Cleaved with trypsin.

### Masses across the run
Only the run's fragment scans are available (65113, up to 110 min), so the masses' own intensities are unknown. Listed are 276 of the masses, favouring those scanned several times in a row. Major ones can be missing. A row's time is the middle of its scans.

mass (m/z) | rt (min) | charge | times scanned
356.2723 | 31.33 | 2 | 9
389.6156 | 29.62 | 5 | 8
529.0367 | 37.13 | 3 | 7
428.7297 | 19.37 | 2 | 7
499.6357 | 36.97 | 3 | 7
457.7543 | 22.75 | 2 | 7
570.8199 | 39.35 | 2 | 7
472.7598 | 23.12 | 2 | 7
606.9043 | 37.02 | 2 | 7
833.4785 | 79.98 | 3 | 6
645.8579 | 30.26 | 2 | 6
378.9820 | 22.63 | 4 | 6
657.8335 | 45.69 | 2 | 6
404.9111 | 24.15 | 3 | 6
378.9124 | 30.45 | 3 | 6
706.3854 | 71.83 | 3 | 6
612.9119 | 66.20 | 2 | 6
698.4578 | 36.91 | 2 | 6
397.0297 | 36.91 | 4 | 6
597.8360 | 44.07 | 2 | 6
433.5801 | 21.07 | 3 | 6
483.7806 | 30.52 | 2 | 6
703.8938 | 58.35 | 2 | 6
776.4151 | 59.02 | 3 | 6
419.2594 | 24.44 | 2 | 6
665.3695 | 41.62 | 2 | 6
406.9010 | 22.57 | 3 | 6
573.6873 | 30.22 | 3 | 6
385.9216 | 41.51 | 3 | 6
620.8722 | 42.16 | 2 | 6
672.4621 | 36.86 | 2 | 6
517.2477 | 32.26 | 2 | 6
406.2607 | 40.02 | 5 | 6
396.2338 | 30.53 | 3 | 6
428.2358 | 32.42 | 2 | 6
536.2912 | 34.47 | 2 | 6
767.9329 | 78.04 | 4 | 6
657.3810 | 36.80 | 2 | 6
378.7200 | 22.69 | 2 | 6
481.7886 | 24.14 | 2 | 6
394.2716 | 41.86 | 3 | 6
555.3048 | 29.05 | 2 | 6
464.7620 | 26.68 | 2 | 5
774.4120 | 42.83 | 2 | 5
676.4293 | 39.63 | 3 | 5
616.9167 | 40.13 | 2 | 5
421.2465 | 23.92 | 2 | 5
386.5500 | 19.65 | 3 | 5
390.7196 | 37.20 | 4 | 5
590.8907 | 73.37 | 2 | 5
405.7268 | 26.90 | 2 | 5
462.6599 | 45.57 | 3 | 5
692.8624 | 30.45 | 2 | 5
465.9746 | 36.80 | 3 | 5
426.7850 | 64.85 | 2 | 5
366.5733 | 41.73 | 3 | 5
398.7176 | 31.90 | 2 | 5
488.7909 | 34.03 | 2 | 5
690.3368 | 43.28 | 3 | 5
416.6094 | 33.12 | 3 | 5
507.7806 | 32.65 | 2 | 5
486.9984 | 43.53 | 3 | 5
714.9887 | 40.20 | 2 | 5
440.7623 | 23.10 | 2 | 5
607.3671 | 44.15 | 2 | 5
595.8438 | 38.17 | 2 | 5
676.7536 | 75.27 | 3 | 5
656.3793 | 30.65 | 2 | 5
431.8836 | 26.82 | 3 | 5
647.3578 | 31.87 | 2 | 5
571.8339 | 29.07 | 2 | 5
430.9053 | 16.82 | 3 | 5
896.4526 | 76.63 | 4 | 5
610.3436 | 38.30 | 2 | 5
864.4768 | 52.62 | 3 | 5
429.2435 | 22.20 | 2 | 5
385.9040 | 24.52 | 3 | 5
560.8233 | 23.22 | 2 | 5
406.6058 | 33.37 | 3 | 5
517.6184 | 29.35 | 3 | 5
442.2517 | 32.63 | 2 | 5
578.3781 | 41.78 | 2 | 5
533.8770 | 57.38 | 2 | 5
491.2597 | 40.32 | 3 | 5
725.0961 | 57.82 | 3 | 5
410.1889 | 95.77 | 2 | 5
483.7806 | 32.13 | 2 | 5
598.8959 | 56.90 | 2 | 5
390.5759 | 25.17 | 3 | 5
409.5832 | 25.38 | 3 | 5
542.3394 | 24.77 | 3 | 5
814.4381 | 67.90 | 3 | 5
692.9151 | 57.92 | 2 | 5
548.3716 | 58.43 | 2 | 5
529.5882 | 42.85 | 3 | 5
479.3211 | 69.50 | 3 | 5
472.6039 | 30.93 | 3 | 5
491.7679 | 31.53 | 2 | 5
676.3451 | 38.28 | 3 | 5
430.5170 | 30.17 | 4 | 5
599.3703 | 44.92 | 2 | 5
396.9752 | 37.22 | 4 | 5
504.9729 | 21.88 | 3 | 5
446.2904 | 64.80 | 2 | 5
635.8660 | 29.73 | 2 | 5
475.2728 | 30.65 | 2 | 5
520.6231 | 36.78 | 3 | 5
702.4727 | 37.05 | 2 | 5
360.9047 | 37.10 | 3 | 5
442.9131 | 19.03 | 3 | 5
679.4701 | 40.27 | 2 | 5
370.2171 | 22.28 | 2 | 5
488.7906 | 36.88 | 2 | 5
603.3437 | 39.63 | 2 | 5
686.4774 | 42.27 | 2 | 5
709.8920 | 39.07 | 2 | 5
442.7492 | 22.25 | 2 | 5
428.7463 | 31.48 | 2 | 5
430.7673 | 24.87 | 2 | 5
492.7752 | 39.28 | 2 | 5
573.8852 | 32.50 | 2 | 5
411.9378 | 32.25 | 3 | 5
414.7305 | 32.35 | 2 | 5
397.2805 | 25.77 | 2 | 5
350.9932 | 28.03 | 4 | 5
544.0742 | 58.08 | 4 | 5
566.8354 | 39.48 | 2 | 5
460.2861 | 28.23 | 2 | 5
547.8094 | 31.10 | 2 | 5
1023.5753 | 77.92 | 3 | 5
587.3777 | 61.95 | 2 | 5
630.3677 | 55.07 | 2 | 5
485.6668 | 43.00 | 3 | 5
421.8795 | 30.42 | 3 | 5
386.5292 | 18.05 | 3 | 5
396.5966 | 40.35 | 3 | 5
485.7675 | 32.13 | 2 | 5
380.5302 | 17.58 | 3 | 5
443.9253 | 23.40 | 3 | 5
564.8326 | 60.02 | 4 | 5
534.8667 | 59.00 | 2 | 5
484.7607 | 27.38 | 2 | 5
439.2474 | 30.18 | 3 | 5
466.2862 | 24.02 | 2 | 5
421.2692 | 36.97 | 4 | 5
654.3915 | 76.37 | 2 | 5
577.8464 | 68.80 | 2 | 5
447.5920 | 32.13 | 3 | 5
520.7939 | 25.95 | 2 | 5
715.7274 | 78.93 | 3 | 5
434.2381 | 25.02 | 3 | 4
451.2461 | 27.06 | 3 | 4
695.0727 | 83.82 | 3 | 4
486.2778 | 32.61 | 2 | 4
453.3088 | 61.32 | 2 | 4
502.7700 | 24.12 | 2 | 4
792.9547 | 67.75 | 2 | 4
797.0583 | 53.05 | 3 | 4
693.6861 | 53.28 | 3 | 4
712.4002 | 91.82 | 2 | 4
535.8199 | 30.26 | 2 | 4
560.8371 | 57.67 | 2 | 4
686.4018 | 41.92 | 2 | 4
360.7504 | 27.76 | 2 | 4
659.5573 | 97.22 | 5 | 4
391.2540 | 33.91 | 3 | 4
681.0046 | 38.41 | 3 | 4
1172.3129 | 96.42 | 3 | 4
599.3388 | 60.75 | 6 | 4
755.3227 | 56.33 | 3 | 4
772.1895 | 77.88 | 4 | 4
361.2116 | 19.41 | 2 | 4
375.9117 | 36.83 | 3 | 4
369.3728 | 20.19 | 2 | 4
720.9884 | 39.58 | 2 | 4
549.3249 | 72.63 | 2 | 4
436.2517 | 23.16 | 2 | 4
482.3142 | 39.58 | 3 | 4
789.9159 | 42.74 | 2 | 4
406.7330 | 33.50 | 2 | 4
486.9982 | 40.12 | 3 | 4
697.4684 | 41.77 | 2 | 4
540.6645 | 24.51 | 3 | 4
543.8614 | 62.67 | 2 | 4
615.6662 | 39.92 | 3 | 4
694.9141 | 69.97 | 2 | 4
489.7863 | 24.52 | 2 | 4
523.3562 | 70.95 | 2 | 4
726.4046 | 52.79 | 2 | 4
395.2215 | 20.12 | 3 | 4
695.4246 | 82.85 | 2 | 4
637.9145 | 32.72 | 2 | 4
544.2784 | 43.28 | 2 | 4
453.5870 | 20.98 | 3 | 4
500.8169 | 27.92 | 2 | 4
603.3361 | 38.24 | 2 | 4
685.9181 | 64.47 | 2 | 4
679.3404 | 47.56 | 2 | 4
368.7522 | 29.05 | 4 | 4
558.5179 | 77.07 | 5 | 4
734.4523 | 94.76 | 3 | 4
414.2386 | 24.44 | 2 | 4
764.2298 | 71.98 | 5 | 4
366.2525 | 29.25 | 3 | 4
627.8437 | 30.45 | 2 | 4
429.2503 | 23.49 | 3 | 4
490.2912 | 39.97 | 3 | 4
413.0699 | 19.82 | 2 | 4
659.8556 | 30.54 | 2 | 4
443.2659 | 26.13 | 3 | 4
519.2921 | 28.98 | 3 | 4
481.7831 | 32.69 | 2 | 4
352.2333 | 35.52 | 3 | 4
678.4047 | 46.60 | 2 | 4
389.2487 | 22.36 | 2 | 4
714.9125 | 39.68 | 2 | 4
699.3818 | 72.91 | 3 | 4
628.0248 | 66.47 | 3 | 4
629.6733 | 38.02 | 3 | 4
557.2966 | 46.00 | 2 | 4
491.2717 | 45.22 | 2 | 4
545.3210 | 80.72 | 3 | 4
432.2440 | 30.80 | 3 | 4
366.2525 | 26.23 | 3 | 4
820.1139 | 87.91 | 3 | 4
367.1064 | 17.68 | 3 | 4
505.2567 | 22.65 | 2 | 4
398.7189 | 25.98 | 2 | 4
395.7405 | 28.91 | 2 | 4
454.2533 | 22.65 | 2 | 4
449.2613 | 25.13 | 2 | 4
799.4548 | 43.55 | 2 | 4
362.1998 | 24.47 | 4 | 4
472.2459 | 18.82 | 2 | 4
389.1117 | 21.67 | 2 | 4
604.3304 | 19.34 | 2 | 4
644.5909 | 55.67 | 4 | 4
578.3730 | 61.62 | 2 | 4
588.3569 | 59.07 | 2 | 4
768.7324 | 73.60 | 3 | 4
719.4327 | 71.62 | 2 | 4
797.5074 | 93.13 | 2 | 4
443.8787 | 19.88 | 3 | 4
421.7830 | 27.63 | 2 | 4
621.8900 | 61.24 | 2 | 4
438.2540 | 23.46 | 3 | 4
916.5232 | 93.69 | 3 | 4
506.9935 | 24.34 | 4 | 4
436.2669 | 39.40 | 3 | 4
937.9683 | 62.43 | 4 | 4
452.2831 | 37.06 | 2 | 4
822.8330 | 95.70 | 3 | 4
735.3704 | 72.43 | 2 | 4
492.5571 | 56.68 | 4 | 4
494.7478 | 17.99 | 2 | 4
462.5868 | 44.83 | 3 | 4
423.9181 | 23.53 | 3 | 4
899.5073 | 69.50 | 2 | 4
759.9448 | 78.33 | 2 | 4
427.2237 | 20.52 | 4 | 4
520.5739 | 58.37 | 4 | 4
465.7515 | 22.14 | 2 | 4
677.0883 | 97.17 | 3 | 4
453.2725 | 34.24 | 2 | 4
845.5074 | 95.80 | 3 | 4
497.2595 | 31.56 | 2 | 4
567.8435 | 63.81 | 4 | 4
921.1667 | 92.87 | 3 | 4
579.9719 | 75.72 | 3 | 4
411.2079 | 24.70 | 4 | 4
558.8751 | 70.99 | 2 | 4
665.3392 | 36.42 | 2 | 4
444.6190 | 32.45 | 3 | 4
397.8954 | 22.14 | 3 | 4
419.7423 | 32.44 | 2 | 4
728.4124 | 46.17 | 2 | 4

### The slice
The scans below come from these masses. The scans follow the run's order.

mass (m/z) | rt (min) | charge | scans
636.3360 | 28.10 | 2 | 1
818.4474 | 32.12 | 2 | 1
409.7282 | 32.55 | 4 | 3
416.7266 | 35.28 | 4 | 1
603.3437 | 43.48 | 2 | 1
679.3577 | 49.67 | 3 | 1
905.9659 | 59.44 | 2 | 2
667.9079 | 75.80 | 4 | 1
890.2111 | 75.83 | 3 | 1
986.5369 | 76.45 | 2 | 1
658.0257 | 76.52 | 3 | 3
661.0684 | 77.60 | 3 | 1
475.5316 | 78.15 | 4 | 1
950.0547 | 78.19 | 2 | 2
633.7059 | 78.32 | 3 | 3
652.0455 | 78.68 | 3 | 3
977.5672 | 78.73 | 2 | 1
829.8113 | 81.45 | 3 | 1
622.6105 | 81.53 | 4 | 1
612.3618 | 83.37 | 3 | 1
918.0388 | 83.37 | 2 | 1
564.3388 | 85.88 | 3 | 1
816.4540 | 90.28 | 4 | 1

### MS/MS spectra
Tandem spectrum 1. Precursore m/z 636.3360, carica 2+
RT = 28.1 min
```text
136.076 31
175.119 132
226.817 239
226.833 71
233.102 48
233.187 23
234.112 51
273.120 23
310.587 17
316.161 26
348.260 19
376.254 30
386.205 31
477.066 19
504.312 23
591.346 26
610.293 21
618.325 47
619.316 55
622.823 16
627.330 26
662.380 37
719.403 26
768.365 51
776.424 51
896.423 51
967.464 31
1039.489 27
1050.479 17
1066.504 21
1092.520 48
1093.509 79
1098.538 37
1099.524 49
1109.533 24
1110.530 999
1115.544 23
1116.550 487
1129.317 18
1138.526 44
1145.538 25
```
Putative IDs: {"[+304.2071]-AQSAGGYGTR": 0.99}
Interpreted peaks: y1 (175.119) | y9 (896.423) | y8 (768.365) | b6 (776.424) | b4 (662.380) | imm. Y (136.076) | b1 (376.254) | y3-NH3 (316.161) | b3 (591.346) | prec-H2O²⁺ (627.330) | b5 (719.403) | b2 (504.312) | y6 (610.293) | a1 (348.260)

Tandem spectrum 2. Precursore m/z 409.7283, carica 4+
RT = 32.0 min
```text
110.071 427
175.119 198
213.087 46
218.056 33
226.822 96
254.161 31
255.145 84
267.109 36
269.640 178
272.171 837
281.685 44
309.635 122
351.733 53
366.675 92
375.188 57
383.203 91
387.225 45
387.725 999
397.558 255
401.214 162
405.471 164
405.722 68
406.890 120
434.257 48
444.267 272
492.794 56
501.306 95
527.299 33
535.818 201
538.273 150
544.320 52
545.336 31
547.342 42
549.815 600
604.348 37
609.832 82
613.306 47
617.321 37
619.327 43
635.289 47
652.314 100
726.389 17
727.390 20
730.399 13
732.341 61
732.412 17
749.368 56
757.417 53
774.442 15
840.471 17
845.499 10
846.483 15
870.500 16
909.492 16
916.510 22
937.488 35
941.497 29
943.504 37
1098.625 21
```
Putative IDs: {"[+304.2071]-TRPDLPNHEPR": 0.99}
Interpreted peaks: b4²⁺ (387.725) | y2 (272.171) | b7²⁺ (549.815) | imm. H (110.071) | b5²⁺ (444.267) | y1 (175.119) | y4²⁺ (269.640) | prec-NH3⁴⁺ (405.471) | y3 (401.214) | y4 (538.273) | y5 (652.314) | y6-NH3²⁺ (366.675) | y3-H2O (383.203) | y2-NH3 (255.145) | b8-NH3²⁺ (609.832) | prec-NH3⁴⁺ M+1 (405.722) | y6-NH3 (732.341) | y6²⁺ (375.188) | y6 (749.368) | b6²⁺ (492.794) | b4-NH3 (757.417) | y5-NH3 (635.289) | internal PD (213.087) | b2²⁺ (281.685) | internal HE (267.109) | y2-H2O (254.161) | b2-NH3 (545.336) | b7 (1098.625) | b5-NH3 (870.500) | b4 (774.442)

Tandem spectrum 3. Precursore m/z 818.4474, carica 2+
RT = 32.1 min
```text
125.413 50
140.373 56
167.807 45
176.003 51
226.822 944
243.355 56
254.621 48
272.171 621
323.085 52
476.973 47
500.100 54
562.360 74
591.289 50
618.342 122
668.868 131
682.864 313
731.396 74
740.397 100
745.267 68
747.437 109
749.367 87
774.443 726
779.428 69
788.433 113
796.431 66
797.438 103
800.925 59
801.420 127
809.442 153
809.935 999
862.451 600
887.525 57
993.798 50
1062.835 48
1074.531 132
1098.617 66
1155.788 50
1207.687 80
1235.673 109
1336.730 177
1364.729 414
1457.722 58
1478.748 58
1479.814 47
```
The same neutral mass as scan 2, at another charge and at about the same time. The peaks in common include that scan's b4, b7, y2 and y6.
Putative IDs: {"[+304.2071]-TRPDLPNHEPR": 0.99}
Interpreted peaks: prec-NH3²⁺ (809.935) | b4 (774.443) | y2 (272.171) | y7 (862.451) | b9 (1364.729) | b9²⁺ (682.864) | a9 (1336.730) | prec-H2O²⁺ (809.442) | y9 (1074.531) | b8²⁺ (618.342) | b8 (1235.673) | y6 (749.367) | a8 (1207.687) | b2 (562.360) | b10²⁺ (731.396) | b7 (1098.617) | b5 (887.525)

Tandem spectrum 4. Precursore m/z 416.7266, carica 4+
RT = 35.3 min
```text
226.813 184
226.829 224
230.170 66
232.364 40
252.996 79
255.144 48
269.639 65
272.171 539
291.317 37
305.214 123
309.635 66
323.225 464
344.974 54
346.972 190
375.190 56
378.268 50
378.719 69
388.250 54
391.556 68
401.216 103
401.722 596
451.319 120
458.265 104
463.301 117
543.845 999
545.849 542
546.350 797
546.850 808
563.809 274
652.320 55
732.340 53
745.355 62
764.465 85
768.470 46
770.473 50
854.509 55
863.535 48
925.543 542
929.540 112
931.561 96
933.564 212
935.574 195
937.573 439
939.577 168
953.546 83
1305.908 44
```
Relative to scan 2, the neutral mass is about 27.99 Da heavier. Recurring here: scan 2's y2, y3, y4²⁺, y5 and y6²⁺. Moved by the same mass, divided by the ion's charge: scan 2's b4²⁺ to 401.722, b5²⁺ to 458.265, b7²⁺ to 563.809.
Putative IDs: {"[+304.2071]-T[+27.9949]RPDLPNHEPR": 0.75}
Interpreted peaks: b4²⁺ (401.722) | y2 (272.171) | b7²⁺ (563.809) | tag ion (305.214) | b5²⁺ (458.265) | y3 (401.216) | y4²⁺ (269.639) | y6²⁺ (375.190) | y5 (652.320) | y6-NH3 (732.340) | y2-NH3 (255.144)

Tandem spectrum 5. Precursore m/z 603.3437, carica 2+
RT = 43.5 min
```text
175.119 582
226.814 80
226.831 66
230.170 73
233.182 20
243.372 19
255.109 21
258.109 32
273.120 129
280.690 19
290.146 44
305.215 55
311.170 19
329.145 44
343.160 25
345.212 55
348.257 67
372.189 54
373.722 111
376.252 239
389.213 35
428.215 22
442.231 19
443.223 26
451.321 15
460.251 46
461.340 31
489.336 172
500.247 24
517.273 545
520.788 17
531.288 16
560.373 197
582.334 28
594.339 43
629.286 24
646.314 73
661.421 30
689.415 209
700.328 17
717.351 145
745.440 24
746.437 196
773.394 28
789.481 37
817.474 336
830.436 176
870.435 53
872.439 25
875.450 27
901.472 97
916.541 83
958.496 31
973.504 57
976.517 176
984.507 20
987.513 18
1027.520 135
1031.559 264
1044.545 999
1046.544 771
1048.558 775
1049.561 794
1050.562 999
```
Putative IDs: {"[+304.2071]-ALAEGAVDR": 0.99}
Interpreted peaks: y1 (175.119) | y5 (517.273) | b6 (817.474) | b8 (1031.559) | b1 (376.252) | b4 (689.415) | b3 (560.373) | b5 (746.437) | y8 (830.436) | b2 (489.336) | y7 (717.351) | y2-NH3 (273.120) | b7 (916.541) | y6 (646.314) | a1 (348.257) | tag ion (305.215) | y3-NH3 (372.189) | y4 (460.251) | internal AEGA (329.145) | y2 (290.146) | prec-H2O²⁺ (594.339) | a6 (789.481) | y3 (389.213) | internal AEG (258.109) | a2 (461.340) | a4 (661.421) | y4-NH3 (443.223) | internal GAVD (343.160) | y5-NH3 (500.247) | y6-NH3 (629.286) | y7-NH3 (700.328)

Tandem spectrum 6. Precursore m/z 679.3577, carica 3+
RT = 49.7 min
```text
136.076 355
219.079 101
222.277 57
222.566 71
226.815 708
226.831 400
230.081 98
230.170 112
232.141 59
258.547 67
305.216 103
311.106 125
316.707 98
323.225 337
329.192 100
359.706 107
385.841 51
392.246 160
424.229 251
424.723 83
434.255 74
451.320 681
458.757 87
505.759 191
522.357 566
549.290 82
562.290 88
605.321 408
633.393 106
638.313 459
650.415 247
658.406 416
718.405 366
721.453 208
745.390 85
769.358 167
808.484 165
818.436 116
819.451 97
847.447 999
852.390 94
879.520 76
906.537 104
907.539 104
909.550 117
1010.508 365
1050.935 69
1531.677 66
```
Putative IDs: {"[+304.2071]-EGNLEYM[+15.9949]ASAQAK[+304.2071]": 0.99}
Interpreted peaks: b5 (847.447) | y1 (451.320) | y2 (522.357) | b3 (605.321) | b4 (718.405) | b6 (1010.508) | imm. Y (136.076) | y3 (650.415) | y4 (721.453) | y5 (808.484) | internal YM[+15.9949] (311.106) | y3-NH3 (633.393) | tag ion (305.216) | internal M[+15.9949]A (219.079) | a5 (819.451) | y6 (879.520) | b1 (434.255)

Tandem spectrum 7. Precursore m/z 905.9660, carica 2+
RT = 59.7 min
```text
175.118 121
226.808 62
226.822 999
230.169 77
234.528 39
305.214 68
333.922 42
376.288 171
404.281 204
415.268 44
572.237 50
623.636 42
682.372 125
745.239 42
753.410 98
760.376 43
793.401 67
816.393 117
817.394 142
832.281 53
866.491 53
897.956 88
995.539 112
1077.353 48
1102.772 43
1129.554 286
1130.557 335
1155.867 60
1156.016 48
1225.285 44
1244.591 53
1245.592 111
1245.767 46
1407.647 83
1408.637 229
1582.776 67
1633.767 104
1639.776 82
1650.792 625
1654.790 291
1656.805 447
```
Putative IDs: {"[+304.2071]-VYDALEVQNGNER": 0.99}
Interpreted peaks: y10 M+1 (1130.557) | y10 (1129.554) | b1 (404.281) | a1 (376.288) | b3 (682.372) | y1 (175.118) | y7 (816.393) | b6 (995.539) | b4 (753.410) | y12 (1407.647) | tag ion (305.214) | y11 (1244.591) | b5 (866.491) | y5-NH3 (572.237)

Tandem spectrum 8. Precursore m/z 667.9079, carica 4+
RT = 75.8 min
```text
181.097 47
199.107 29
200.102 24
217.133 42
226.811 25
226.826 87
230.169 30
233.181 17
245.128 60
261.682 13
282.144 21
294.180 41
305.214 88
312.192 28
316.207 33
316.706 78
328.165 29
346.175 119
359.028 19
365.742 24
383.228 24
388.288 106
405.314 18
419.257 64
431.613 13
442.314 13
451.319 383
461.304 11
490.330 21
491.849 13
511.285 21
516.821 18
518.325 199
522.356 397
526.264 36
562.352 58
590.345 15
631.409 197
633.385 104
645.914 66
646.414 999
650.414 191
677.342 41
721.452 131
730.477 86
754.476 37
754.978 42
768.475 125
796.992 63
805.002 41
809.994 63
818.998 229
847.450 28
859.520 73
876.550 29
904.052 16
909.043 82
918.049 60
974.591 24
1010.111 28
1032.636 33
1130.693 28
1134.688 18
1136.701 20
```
Putative IDs: {"[+304.2071]-NVLVEK[+304.2071]PFTPTLAQAK[+304.2071]": 0.99}
Interpreted peaks: b6²⁺ (646.414) | y2 (522.356) | y1 (451.319) | b9²⁺ (818.998) | b2 (518.325) | b3 (631.409) | y3 (650.414) | y4 (721.452) | b8²⁺ (768.475) | internal PFT (346.175) | y3-NH3 (633.385) | tag ion (305.214) | b4 (730.477) | b11-H2O²⁺ (909.043) | b5 (859.520) | b1 (419.257) | b9-H2O²⁺ (809.994) | b11²⁺ (918.049) | internal PF (245.128) | internal EK[+304.2071] (562.352) | internal TP-H2O (181.097) | internal PF-CO (217.133) | internal PTL-H2O (294.180) | y7 (1032.636) | internal TP (199.107) | internal PFT-H2O (328.165) | b13²⁺ (1010.111) | internal PTL (312.192) | b12²⁺ (974.591) | internal AQ (200.102) | internal PTLA (383.228) | a2 (490.330) | internal PTLAQ (511.285) | y7²⁺ (516.821) | y2²⁺ (261.682)

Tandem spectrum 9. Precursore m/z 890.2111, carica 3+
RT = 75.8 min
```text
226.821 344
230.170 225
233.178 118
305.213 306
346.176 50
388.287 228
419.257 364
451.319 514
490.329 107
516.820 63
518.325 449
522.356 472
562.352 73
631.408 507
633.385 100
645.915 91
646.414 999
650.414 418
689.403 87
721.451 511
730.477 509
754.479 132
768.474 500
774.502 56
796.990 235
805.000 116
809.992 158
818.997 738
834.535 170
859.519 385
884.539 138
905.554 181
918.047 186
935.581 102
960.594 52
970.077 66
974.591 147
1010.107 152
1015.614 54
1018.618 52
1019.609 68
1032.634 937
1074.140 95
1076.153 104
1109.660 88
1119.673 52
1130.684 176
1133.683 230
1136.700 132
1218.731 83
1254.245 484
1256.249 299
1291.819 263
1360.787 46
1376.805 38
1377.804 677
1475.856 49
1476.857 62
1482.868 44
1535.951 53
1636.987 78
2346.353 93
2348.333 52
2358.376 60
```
Same neutral mass as scan 8, in a different charge state and at about the same time. The peaks in common include scan 8's b12²⁺, b13²⁺, y1, y2, y3, y4, y7 and y7²⁺.
Putative IDs: {"[+304.2071]-NVLVEK[+304.2071]PFTPTLAQAK[+304.2071]": 0.99}
Interpreted peaks: b6²⁺ (646.414) | y7 (1032.634) | b9²⁺ (818.997) | y10 (1377.804) | y1 (451.319) | y4 (721.451) | b4 (730.477) | b3 (631.408) | b8²⁺ (768.474) | y2 (522.356) | b2 (518.325) | y3 (650.414) | b5 (859.519) | b1 (419.257) | tag ion (305.213) | b6 (1291.819) | y8 (1133.683) | b11²⁺ (918.047) | y11²⁺ (905.554) | y5 (834.535) | b9-H2O²⁺ (809.992) | b13²⁺ (1010.107) | b12²⁺ (974.591) | prec-NH3³⁺ (884.539) | a2 (490.329) | y14²⁺ (1076.153) | y6 (935.581) | y3-NH3 (633.385) | b14²⁺ (1074.140) | b15²⁺ (1109.660) | y10²⁺ (689.403) | b9 (1636.987) | internal EK[+304.2071] (562.352) | y13²⁺ (1019.609) | y12²⁺ (970.077) | y7²⁺ (516.820) | internal LVEK[+304.2071] (774.502) | y7-NH3 (1015.614) | b8 (1535.951) | internal PFT (346.176) | y10-NH3 (1360.787)

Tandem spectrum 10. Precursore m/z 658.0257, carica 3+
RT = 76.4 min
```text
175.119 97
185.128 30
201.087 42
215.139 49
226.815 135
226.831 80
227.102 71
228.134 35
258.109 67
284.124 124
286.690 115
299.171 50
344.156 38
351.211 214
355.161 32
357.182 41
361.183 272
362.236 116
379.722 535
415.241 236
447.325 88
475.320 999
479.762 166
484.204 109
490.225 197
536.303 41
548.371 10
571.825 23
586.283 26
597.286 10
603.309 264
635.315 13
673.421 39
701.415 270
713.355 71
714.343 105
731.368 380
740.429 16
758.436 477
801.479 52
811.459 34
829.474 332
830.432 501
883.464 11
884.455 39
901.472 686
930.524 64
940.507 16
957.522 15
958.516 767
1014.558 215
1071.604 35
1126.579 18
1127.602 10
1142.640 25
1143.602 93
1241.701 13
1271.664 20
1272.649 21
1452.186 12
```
Putative IDs: {"[+304.2071]-GLPEGAEIAVQLEGER": 0.99}
Interpreted peaks: b2 (475.320) | b7 (958.516) | y8 (901.472) | y7 (830.432) | b5 (758.436) | y6 (731.368) | b6 (829.474) | y3 (361.183) | b4 (701.415) | y5 (603.309) | y9 (1014.558) | y4 (490.225) | internal PEG (284.124) | b1 (362.236) | internal PEGAE (484.204) | y6-NH3 (714.343) | y1 (175.119) | y10 (1143.602) | a2 (447.325) | internal PE (227.102) | y6-H2O (713.355) | internal EGA (258.109) | a7 (930.524) | a6 (801.479) | internal AVQ (299.171) | internal AE (201.087) | y6-H2O²⁺ (357.182) | y8-NH3 (884.455) | a4 (673.421) | y3-NH3 (344.156) | internal VQ (228.134) | b8 (1071.604) | b6-H2O (811.459) | internal PEGA (355.161) | internal IA (185.128) | y5-NH3 (586.283) | b9 (1142.640) | y12 (1271.664) | y10-NH3 (1126.579) | b5-H2O (740.429) | b7-H2O (940.507) | b10 (1241.701) | y8-H2O (883.464) | internal PEGAEI (597.286)

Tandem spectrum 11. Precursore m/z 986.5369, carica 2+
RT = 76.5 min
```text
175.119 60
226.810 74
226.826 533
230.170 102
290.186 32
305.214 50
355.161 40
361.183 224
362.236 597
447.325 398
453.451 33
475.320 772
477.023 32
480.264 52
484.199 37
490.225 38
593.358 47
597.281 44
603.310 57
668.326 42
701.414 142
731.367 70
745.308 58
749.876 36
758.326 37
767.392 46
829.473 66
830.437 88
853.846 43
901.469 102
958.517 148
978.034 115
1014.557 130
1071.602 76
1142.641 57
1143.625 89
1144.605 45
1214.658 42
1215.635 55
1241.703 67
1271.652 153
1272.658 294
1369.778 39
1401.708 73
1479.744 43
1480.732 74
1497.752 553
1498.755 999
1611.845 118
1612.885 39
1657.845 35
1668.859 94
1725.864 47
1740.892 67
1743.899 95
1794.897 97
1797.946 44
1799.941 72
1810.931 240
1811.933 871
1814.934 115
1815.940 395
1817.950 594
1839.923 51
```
Same neutral mass as scan 10, at another charge and at about the same time. Recurring here: that scan's y3, y4, y5, y6, y7, y8, y9 and y12.
Putative IDs: {"[+304.2071]-GLPEGAEIAVQLEGER": 0.99}
Interpreted peaks: y14 M+1 (1498.755) | b2 (475.320) | b1 (362.236) | y14 (1497.752) | a2 (447.325) | y3 (361.183) | y12 (1271.652) | b7 (958.517) | b4 (701.414) | y9 (1014.557) | y8 (901.469) | y7 (830.437) | b8 (1071.602) | y14-NH3 (1480.732) | y6 (731.367) | b10 (1241.703) | b6 (829.473) | y1 (175.119) | y5 (603.310) | b9 (1142.641) | tag ion (305.214) | b15 (1797.946) | y14-H2O (1479.744) | internal PEGA (355.161) | b11 (1369.778) | y4 (490.225)

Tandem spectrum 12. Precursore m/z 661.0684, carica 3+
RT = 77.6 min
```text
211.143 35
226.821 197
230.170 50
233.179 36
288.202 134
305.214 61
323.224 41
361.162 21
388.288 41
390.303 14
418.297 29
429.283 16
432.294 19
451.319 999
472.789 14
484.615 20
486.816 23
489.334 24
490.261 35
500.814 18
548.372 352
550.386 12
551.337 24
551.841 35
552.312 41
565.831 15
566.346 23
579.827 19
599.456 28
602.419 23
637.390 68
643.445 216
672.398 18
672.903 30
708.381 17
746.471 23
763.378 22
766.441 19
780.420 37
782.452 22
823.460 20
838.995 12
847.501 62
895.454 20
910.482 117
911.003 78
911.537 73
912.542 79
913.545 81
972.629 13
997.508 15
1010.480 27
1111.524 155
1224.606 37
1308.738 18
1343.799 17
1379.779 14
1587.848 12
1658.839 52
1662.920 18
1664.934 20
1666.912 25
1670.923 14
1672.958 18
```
Putative IDs: {"[+304.2071]-LALASALK[+304.2071]DSDLR": 0.90}
Interpreted peaks: y2 (288.202) | b11²⁺ (847.501) | tag ion (305.214) | y4 (490.261) | b1 (418.297) | b2 (489.334) | b3 (602.419) | b9²⁺ (746.471) | y12²⁺ (782.452) | y9 (1308.738) | a1 (390.303) | y10 (1379.779) | b11-NH3²⁺ (838.995)

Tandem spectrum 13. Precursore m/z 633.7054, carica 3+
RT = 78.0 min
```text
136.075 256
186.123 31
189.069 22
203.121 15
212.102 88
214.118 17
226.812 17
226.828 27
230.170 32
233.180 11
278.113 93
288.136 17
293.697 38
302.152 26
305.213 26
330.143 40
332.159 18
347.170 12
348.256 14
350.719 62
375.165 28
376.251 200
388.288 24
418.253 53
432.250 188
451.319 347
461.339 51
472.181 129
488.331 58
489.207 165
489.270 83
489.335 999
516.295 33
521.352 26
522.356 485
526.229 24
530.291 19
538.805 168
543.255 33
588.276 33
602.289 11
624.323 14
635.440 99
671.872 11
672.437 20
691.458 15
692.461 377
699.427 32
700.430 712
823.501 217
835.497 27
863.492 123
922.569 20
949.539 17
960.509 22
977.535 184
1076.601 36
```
Putative IDs: {"[+304.2071]-AIPNYNVMGLAK[+304.2071]": 0.99}
Interpreted peaks: b2 (489.335) | b4 (700.430) | y2 (522.356) | y4 (692.461) | y1 (451.319) | imm. Y (136.075) | y5 (823.501) | b1 (376.251) | b6 (977.535) | internal PNYN (489.207) | b5 (863.492) | y3 (635.440) | internal NY (278.113) | internal PN (212.102) | a2 (461.339) | b7 (1076.601) | internal PNYNV (588.276) | internal NV-CO (186.123) | internal PNY (375.165) | a5 (835.497) | tag ion (305.213) | internal MGL (302.152) | b6-NH3 (960.509) | internal MG (189.069) | a4 (672.437) | y6 (922.569) | a6 (949.539) | internal VMG (288.136) | internal NV (214.118) | a1 (348.256)

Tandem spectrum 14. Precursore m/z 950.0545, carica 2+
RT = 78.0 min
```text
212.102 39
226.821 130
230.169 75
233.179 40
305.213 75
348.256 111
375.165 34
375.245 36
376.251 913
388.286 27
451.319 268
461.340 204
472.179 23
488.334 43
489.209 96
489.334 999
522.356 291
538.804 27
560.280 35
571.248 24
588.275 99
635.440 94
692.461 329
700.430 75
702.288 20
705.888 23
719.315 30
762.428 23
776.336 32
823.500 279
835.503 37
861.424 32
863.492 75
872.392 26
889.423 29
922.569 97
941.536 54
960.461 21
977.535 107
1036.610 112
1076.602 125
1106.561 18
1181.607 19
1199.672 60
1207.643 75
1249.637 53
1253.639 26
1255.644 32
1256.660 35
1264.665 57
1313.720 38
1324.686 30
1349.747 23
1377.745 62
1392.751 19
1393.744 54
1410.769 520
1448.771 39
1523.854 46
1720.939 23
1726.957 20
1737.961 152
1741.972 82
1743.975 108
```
The same neutral mass as scan 13, in a different charge state and at about the same time. Shared peaks include scan 13's b6, b7, y1, y2, y3, y4, y5 and y6.
Putative IDs: {"[+304.2071]-AIPNYNVMGLAK[+304.2071]": 0.99}
Interpreted peaks: b2 (489.334) | b1 (376.251) | y10 (1410.769) | y4 (692.461) | y2 (522.356) | y5 (823.500) | y1 (451.319) | a2 (461.340) | b7 (1076.602) | y7 (1036.610) | a1 (348.256) | b6 (977.535) | internal PNYNV (588.275) | y6 (922.569) | internal PNYN (489.209) | y3 (635.440) | b8 (1207.643) | tag ion (305.213) | b5 (863.492) | b4 (700.430) | b10 (1377.745) | y8 (1199.672) | b9 (1264.665) | y10-NH3 (1393.744) | prec-NH3²⁺ (941.536) | y11 (1523.854) | internal PN (212.102) | y9 (1313.720) | a5 (835.503) | internal PNY (375.165) | internal PNYNVM (719.315) | y10²⁺ (705.888) | y11²⁺ (762.428) | a10 (1349.747)

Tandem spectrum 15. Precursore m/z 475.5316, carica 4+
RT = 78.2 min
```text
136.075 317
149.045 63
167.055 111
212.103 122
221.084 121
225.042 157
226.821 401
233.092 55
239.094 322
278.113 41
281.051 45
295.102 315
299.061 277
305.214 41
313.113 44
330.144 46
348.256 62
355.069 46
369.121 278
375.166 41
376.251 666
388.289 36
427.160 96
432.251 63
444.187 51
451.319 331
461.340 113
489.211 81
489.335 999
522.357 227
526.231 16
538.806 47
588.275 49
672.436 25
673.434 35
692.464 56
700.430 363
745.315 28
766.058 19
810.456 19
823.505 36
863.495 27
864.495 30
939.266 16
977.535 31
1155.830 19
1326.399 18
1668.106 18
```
Same neutral mass as scan 14, at another charge and at about the same time. Shared peaks include that scan's b2, b4, b5, b6, y1, y2, y4 and y5.
Putative IDs: {"[+304.2071]-AIPNYNVMGLAK[+304.2071]": 0.99}
Interpreted peaks: b2 (489.335) | b1 (376.251) | b4 (700.430) | y1 (451.319) | imm. Y (136.075) | y2 (522.357) | internal PN (212.103) | a2 (461.340) | internal PNYN (489.211) | a1 (348.256) | y4 (692.464) | internal PNYNV (588.275) | internal PNY (375.166) | tag ion (305.214) | internal NY (278.113) | y5 (823.505) | b6 (977.535) | b5 M+1 (864.495) | b5 (863.495) | a4 (672.436)

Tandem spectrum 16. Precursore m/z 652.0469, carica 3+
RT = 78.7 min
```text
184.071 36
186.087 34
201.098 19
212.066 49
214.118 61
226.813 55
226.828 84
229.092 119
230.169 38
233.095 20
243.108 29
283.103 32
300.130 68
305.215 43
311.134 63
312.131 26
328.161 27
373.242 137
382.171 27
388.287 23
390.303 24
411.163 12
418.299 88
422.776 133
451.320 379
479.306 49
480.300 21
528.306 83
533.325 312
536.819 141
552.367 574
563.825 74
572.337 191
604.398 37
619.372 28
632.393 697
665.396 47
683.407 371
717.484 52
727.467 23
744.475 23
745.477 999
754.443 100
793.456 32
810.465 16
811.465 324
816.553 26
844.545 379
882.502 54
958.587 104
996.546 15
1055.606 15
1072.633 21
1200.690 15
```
Putative IDs: {"[+304.2071]-IDVLVNNAGAMTK[+304.2071]": 0.99}
Interpreted peaks: b4 (745.477) | b3 (632.393) | y2 (552.367) | y1 (451.320) | b5 (844.545) | y3 (683.407) | y5 (811.465) | b2 (533.325) | internal NN (229.092) | b6 (958.587) | y4 (754.443) | b1 (418.299) | internal NNA (300.130) | internal VN (214.118) | y6 (882.502) | a4 (717.484) | y3-H2O (665.396) | tag ion (305.215) | a3 (604.398) | internal NA (186.087) | y5-H2O (793.456) | internal NAG (243.108) | internal VNN (328.161) | a5 (816.553) | a1 (390.303) | b4-H2O (727.467) | b7 (1072.633) | internal MT (233.095) | internal NN-CO (201.098) | y7 (996.546) | b7-NH3 (1055.606) | b9 (1200.690)

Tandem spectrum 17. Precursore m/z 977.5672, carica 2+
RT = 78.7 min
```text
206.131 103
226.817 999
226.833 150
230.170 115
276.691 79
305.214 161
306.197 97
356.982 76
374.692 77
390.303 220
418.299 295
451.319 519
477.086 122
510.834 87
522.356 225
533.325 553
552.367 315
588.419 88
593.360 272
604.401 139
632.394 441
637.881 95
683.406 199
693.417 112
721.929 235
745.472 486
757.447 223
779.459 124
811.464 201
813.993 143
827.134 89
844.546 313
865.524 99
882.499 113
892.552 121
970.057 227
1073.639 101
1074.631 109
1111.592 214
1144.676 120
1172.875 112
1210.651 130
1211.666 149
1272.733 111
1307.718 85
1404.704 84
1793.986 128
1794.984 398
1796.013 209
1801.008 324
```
Same neutral mass as scan 16, at another charge and at about the same time. Recurring here: scan 16's b3, b4, b5, y1, y2, y3, y5 and y6.
Putative IDs: {"[+304.2071]-IDVLVNNAGAMTK[+304.2071]": 0.99}
Interpreted peaks: b2 (533.325) | y1 (451.319) | b4 (745.472) | b3 (632.394) | y2 (552.367) | b5 (844.546) | b1 (418.299) | a1 (390.303) | y5 (811.464) | y3 (683.406) | tag ion (305.214) | a3 (604.401) | y6 (882.499)

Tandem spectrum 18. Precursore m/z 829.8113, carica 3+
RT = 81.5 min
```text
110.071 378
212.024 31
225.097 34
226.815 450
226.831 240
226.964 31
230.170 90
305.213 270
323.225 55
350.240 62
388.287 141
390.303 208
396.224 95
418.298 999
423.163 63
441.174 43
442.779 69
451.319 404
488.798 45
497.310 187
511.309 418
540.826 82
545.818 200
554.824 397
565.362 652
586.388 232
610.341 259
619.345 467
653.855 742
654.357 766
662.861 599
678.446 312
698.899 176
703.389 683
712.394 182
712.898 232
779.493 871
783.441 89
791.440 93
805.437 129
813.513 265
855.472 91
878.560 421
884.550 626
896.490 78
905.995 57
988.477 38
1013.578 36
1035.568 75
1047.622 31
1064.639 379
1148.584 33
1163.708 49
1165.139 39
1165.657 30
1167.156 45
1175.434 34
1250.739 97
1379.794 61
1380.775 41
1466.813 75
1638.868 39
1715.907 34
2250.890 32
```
Putative IDs: {"[+304.2071]-IPALNAHSESVWVTLNK[+304.2071]": 0.99}
Interpreted peaks: b1 (418.298) | y4 (779.493) | b10-H2O²⁺ M+1 (654.357) | b10-H2O²⁺ (653.855) | b11-H2O²⁺ (703.389) | y2 (565.362) | b6 (884.550) | b10²⁺ (662.861) | b9²⁺ (619.345) | y5 (878.560) | b7²⁺ (511.309) | y1 (451.319) | b8²⁺ (554.824) | y6 (1064.639) | imm. H (110.071) | y3 (678.446) | tag ion (305.213) | b5 (813.513) | b9-H2O²⁺ (610.341) | b3 (586.388) | b11²⁺ M+1 (712.898) | a1 (390.303) | b8-H2O²⁺ (545.818) | b11²⁺ (712.394) | b12²⁺ (805.437) | y8 (1250.739) | internal PALN (396.224) | b14-H2O²⁺ (896.490) | y16²⁺ (1035.568) | y10 (1466.813) | y9 (1379.794) | y7 (1163.708) | internal HSES (441.174) | internal HS (225.097) | y6-NH3 (1047.622)

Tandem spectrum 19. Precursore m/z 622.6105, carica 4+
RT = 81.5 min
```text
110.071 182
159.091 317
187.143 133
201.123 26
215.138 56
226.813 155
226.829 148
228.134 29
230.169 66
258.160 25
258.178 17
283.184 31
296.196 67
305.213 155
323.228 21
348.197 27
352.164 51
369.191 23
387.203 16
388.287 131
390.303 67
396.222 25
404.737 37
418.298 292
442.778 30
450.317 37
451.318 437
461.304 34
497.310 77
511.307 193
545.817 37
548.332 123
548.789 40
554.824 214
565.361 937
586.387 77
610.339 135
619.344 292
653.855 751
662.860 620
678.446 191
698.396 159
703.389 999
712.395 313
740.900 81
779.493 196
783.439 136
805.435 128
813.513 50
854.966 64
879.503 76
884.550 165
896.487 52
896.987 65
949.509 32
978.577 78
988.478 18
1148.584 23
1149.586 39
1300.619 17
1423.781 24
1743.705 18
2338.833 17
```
The same neutral mass as scan 18, at another charge and at about the same time. Recurring here: that scan's b9²⁺, b10²⁺, b11²⁺, b12²⁺, y1, y2, y3 and y4.
Putative IDs: {"[+304.2071]-IPALNAHSESVWVTLNK[+304.2071]": 0.99}
Interpreted peaks: b11-H2O²⁺ (703.389) | y2 (565.361) | b10-H2O²⁺ (653.855) | b10²⁺ (662.860) | y1 (451.318) | imm. W (159.091) | b11²⁺ (712.395) | b9²⁺ (619.344) | b1 (418.298) | b8²⁺ (554.824) | y4 (779.493) | b7²⁺ (511.307) | y3 (678.446) | imm. H (110.071) | b6 (884.550) | tag ion (305.213) | b9-H2O²⁺ (610.339) | internal TL-CO (187.143) | b12²⁺ (805.435) | y2-NH3 (548.332) | b3 (586.387) | a1 (390.303) | b14-NH3²⁺ (896.987) | b13²⁺ (854.966) | internal TL (215.138) | b14-H2O²⁺ (896.487) | b5 (813.513) | b8-H2O²⁺ (545.817) | y2²⁺ (283.184) | internal LN (228.134) | internal VT (201.123) | internal PALN (396.222) | b11 (1423.781) | internal WVT-H2O (369.191) | internal WVT (387.203)

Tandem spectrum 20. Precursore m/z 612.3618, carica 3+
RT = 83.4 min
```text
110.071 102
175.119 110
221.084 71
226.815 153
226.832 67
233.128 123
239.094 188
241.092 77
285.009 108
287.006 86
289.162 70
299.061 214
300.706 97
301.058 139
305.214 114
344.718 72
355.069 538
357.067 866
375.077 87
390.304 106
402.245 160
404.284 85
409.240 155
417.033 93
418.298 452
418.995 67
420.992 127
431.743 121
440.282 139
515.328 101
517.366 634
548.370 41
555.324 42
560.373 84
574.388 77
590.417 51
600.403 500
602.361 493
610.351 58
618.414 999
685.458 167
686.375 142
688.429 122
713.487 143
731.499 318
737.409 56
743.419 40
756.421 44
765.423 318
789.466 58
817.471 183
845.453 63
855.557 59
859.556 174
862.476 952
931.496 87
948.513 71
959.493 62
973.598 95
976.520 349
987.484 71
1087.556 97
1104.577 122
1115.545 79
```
Putative IDs: {"[+304.2071]-IVTIQNPYSLLNR": 0.99}
Interpreted peaks: b3 (618.414) | y7 (862.476) | b2 (517.366) | b3-H2O (600.403) | y5 (602.361) | b1 (418.298) | y8 (976.520) | b4 (731.499) | y6 (765.423) | b5 (859.556) | y3 (402.245) | b4-H2O (713.487) | y9 (1104.577) | y7²⁺ (431.743) | tag ion (305.214) | y1 (175.119) | a1 (390.304) | y4 (515.328) | y9-NH3 (1087.556) | b6 (973.598) | y2 (289.162) | y7-NH3 (845.453) | y8-NH3 (959.493) | a3 (590.417)

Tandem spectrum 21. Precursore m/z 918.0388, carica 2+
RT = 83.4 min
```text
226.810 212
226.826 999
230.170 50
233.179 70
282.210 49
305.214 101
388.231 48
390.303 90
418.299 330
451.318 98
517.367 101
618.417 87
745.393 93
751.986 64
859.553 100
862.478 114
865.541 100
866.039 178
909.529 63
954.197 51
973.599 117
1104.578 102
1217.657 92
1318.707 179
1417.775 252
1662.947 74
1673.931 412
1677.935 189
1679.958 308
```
The same neutral mass as scan 20, in a different charge state and at about the same time. Shared peaks include scan 20's b1, b2, b3, b5, b6, y7 and y9.
Putative IDs: {"[+304.2071]-IVTIQNPYSLLNR": 0.99}
Interpreted peaks: b1 (418.299) | y12 (1417.775) | y11 (1318.707) | b6 (973.599) | y7 (862.478) | y9 (1104.578) | tag ion (305.214) | b2 (517.367) | b5 (859.553) | y10 (1217.657) | a1 (390.303) | b3 (618.417) | prec-NH3²⁺ (909.529)

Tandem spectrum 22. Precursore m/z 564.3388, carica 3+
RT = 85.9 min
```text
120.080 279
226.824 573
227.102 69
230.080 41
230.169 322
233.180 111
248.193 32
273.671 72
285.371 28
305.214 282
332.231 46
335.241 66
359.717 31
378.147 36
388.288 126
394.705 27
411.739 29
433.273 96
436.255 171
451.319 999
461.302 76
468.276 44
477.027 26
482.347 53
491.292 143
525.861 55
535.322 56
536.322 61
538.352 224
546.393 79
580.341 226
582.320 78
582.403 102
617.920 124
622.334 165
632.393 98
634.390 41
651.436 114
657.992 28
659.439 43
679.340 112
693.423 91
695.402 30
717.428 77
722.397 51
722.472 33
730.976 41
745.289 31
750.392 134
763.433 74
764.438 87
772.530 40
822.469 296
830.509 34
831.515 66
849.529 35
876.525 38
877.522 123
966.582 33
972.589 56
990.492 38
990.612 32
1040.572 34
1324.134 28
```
Putative IDs: {"[+304.2071]-QFIEFALSK[+304.2071]": 0.99}
Interpreted peaks: y1 (451.319) | b4 (822.469) | tag ion (305.214) | imm. F (120.080) | b2 (580.341) | y2 (538.352) | y3 (651.436) | b1 (433.273) | b3 (693.423) | b6 (1040.572) | y4 (722.472)

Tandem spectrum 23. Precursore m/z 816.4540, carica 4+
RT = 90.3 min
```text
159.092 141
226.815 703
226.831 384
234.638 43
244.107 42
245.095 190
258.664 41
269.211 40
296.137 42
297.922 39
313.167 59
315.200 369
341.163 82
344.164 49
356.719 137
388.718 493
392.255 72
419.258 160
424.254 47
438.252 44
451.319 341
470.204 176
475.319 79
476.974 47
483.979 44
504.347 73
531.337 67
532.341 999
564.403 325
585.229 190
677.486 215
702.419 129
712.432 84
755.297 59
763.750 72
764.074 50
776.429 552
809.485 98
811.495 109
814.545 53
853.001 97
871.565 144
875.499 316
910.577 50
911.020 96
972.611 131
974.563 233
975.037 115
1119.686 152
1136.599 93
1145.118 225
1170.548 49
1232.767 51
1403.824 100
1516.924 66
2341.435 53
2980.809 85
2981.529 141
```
Putative IDs: {"[+304.2071]-NLPM[+15.9949]VVPGWEDSTLGNIFTGHIIK[+304.2071]": 0.90}
Interpreted peaks: b2 (532.341) | b4 (776.429) | y1 (451.319) | y2 (564.403) | b5 (875.499) | b6 (974.563) | y18²⁺ (1145.118) | y3 (677.486) | internal PGWED (585.229) | internal PM[+15.9949] (245.095) | internal PGWE (470.204) | b1 (419.258) | y7 (1119.686) | y5 (871.565) | imm. W (159.092) | y6 (972.611) | y10²⁺ (702.419) | y15²⁺ (975.037) | b5-CH4SO (811.495) | y10 (1403.824) | y12²⁺ (809.485) | y13²⁺ (853.001) | y18-NH3²⁺ (1136.599) | b4-CH4SO (712.432) | internal PGW (341.163) | a2 (504.347) | y18³⁺ (763.750) | y11 (1516.924) | y4 (814.545) | y8 (1232.767) | internal PM[+15.9949]V (344.164) | internal GW (244.107) | internal TGH (296.137)

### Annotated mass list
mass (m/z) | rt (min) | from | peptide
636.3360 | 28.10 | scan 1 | [+304.2071]-AQSAGGYGTR
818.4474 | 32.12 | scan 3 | [+304.2071]-TRPDLPNHEPR
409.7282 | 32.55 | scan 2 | [+304.2071]-TRPDLPNHEPR
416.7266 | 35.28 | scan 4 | [+304.2071]-T[+27.9949]RPDLPNHEPR (uncertain)
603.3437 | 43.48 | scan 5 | [+304.2071]-ALAEGAVDR
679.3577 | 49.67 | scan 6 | [+304.2071]-EGNLEYM[+15.9949]ASAQAK[+304.2071]
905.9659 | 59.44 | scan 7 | [+304.2071]-VYDALEVQNGNER
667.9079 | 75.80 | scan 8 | [+304.2071]-NVLVEK[+304.2071]PFTPTLAQAK[+304.2071]
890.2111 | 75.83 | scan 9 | [+304.2071]-NVLVEK[+304.2071]PFTPTLAQAK[+304.2071]
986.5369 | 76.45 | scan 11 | [+304.2071]-GLPEGAEIAVQLEGER
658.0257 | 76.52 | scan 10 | [+304.2071]-GLPEGAEIAVQLEGER
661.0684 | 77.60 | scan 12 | [+304.2071]-LALASALK[+304.2071]DSDLR
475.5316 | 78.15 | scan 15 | [+304.2071]-AIPNYNVMGLAK[+304.2071]
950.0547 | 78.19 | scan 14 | [+304.2071]-AIPNYNVMGLAK[+304.2071]
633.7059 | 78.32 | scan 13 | [+304.2071]-AIPNYNVMGLAK[+304.2071]
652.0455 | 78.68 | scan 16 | [+304.2071]-IDVLVNNAGAMTK[+304.2071]
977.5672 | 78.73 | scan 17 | [+304.2071]-IDVLVNNAGAMTK[+304.2071]
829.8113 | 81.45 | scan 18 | [+304.2071]-IPALNAHSESVWVTLNK[+304.2071]
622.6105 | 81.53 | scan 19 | [+304.2071]-IPALNAHSESVWVTLNK[+304.2071]
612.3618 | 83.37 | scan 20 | [+304.2071]-IVTIQNPYSLLNR
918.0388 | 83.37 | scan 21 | [+304.2071]-IVTIQNPYSLLNR
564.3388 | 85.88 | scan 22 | [+304.2071]-QFIEFALSK[+304.2071]
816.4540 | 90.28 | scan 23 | [+304.2071]-NLPM[+15.9949]VVPGWEDSTLGNIFTGHIIK[+304.2071]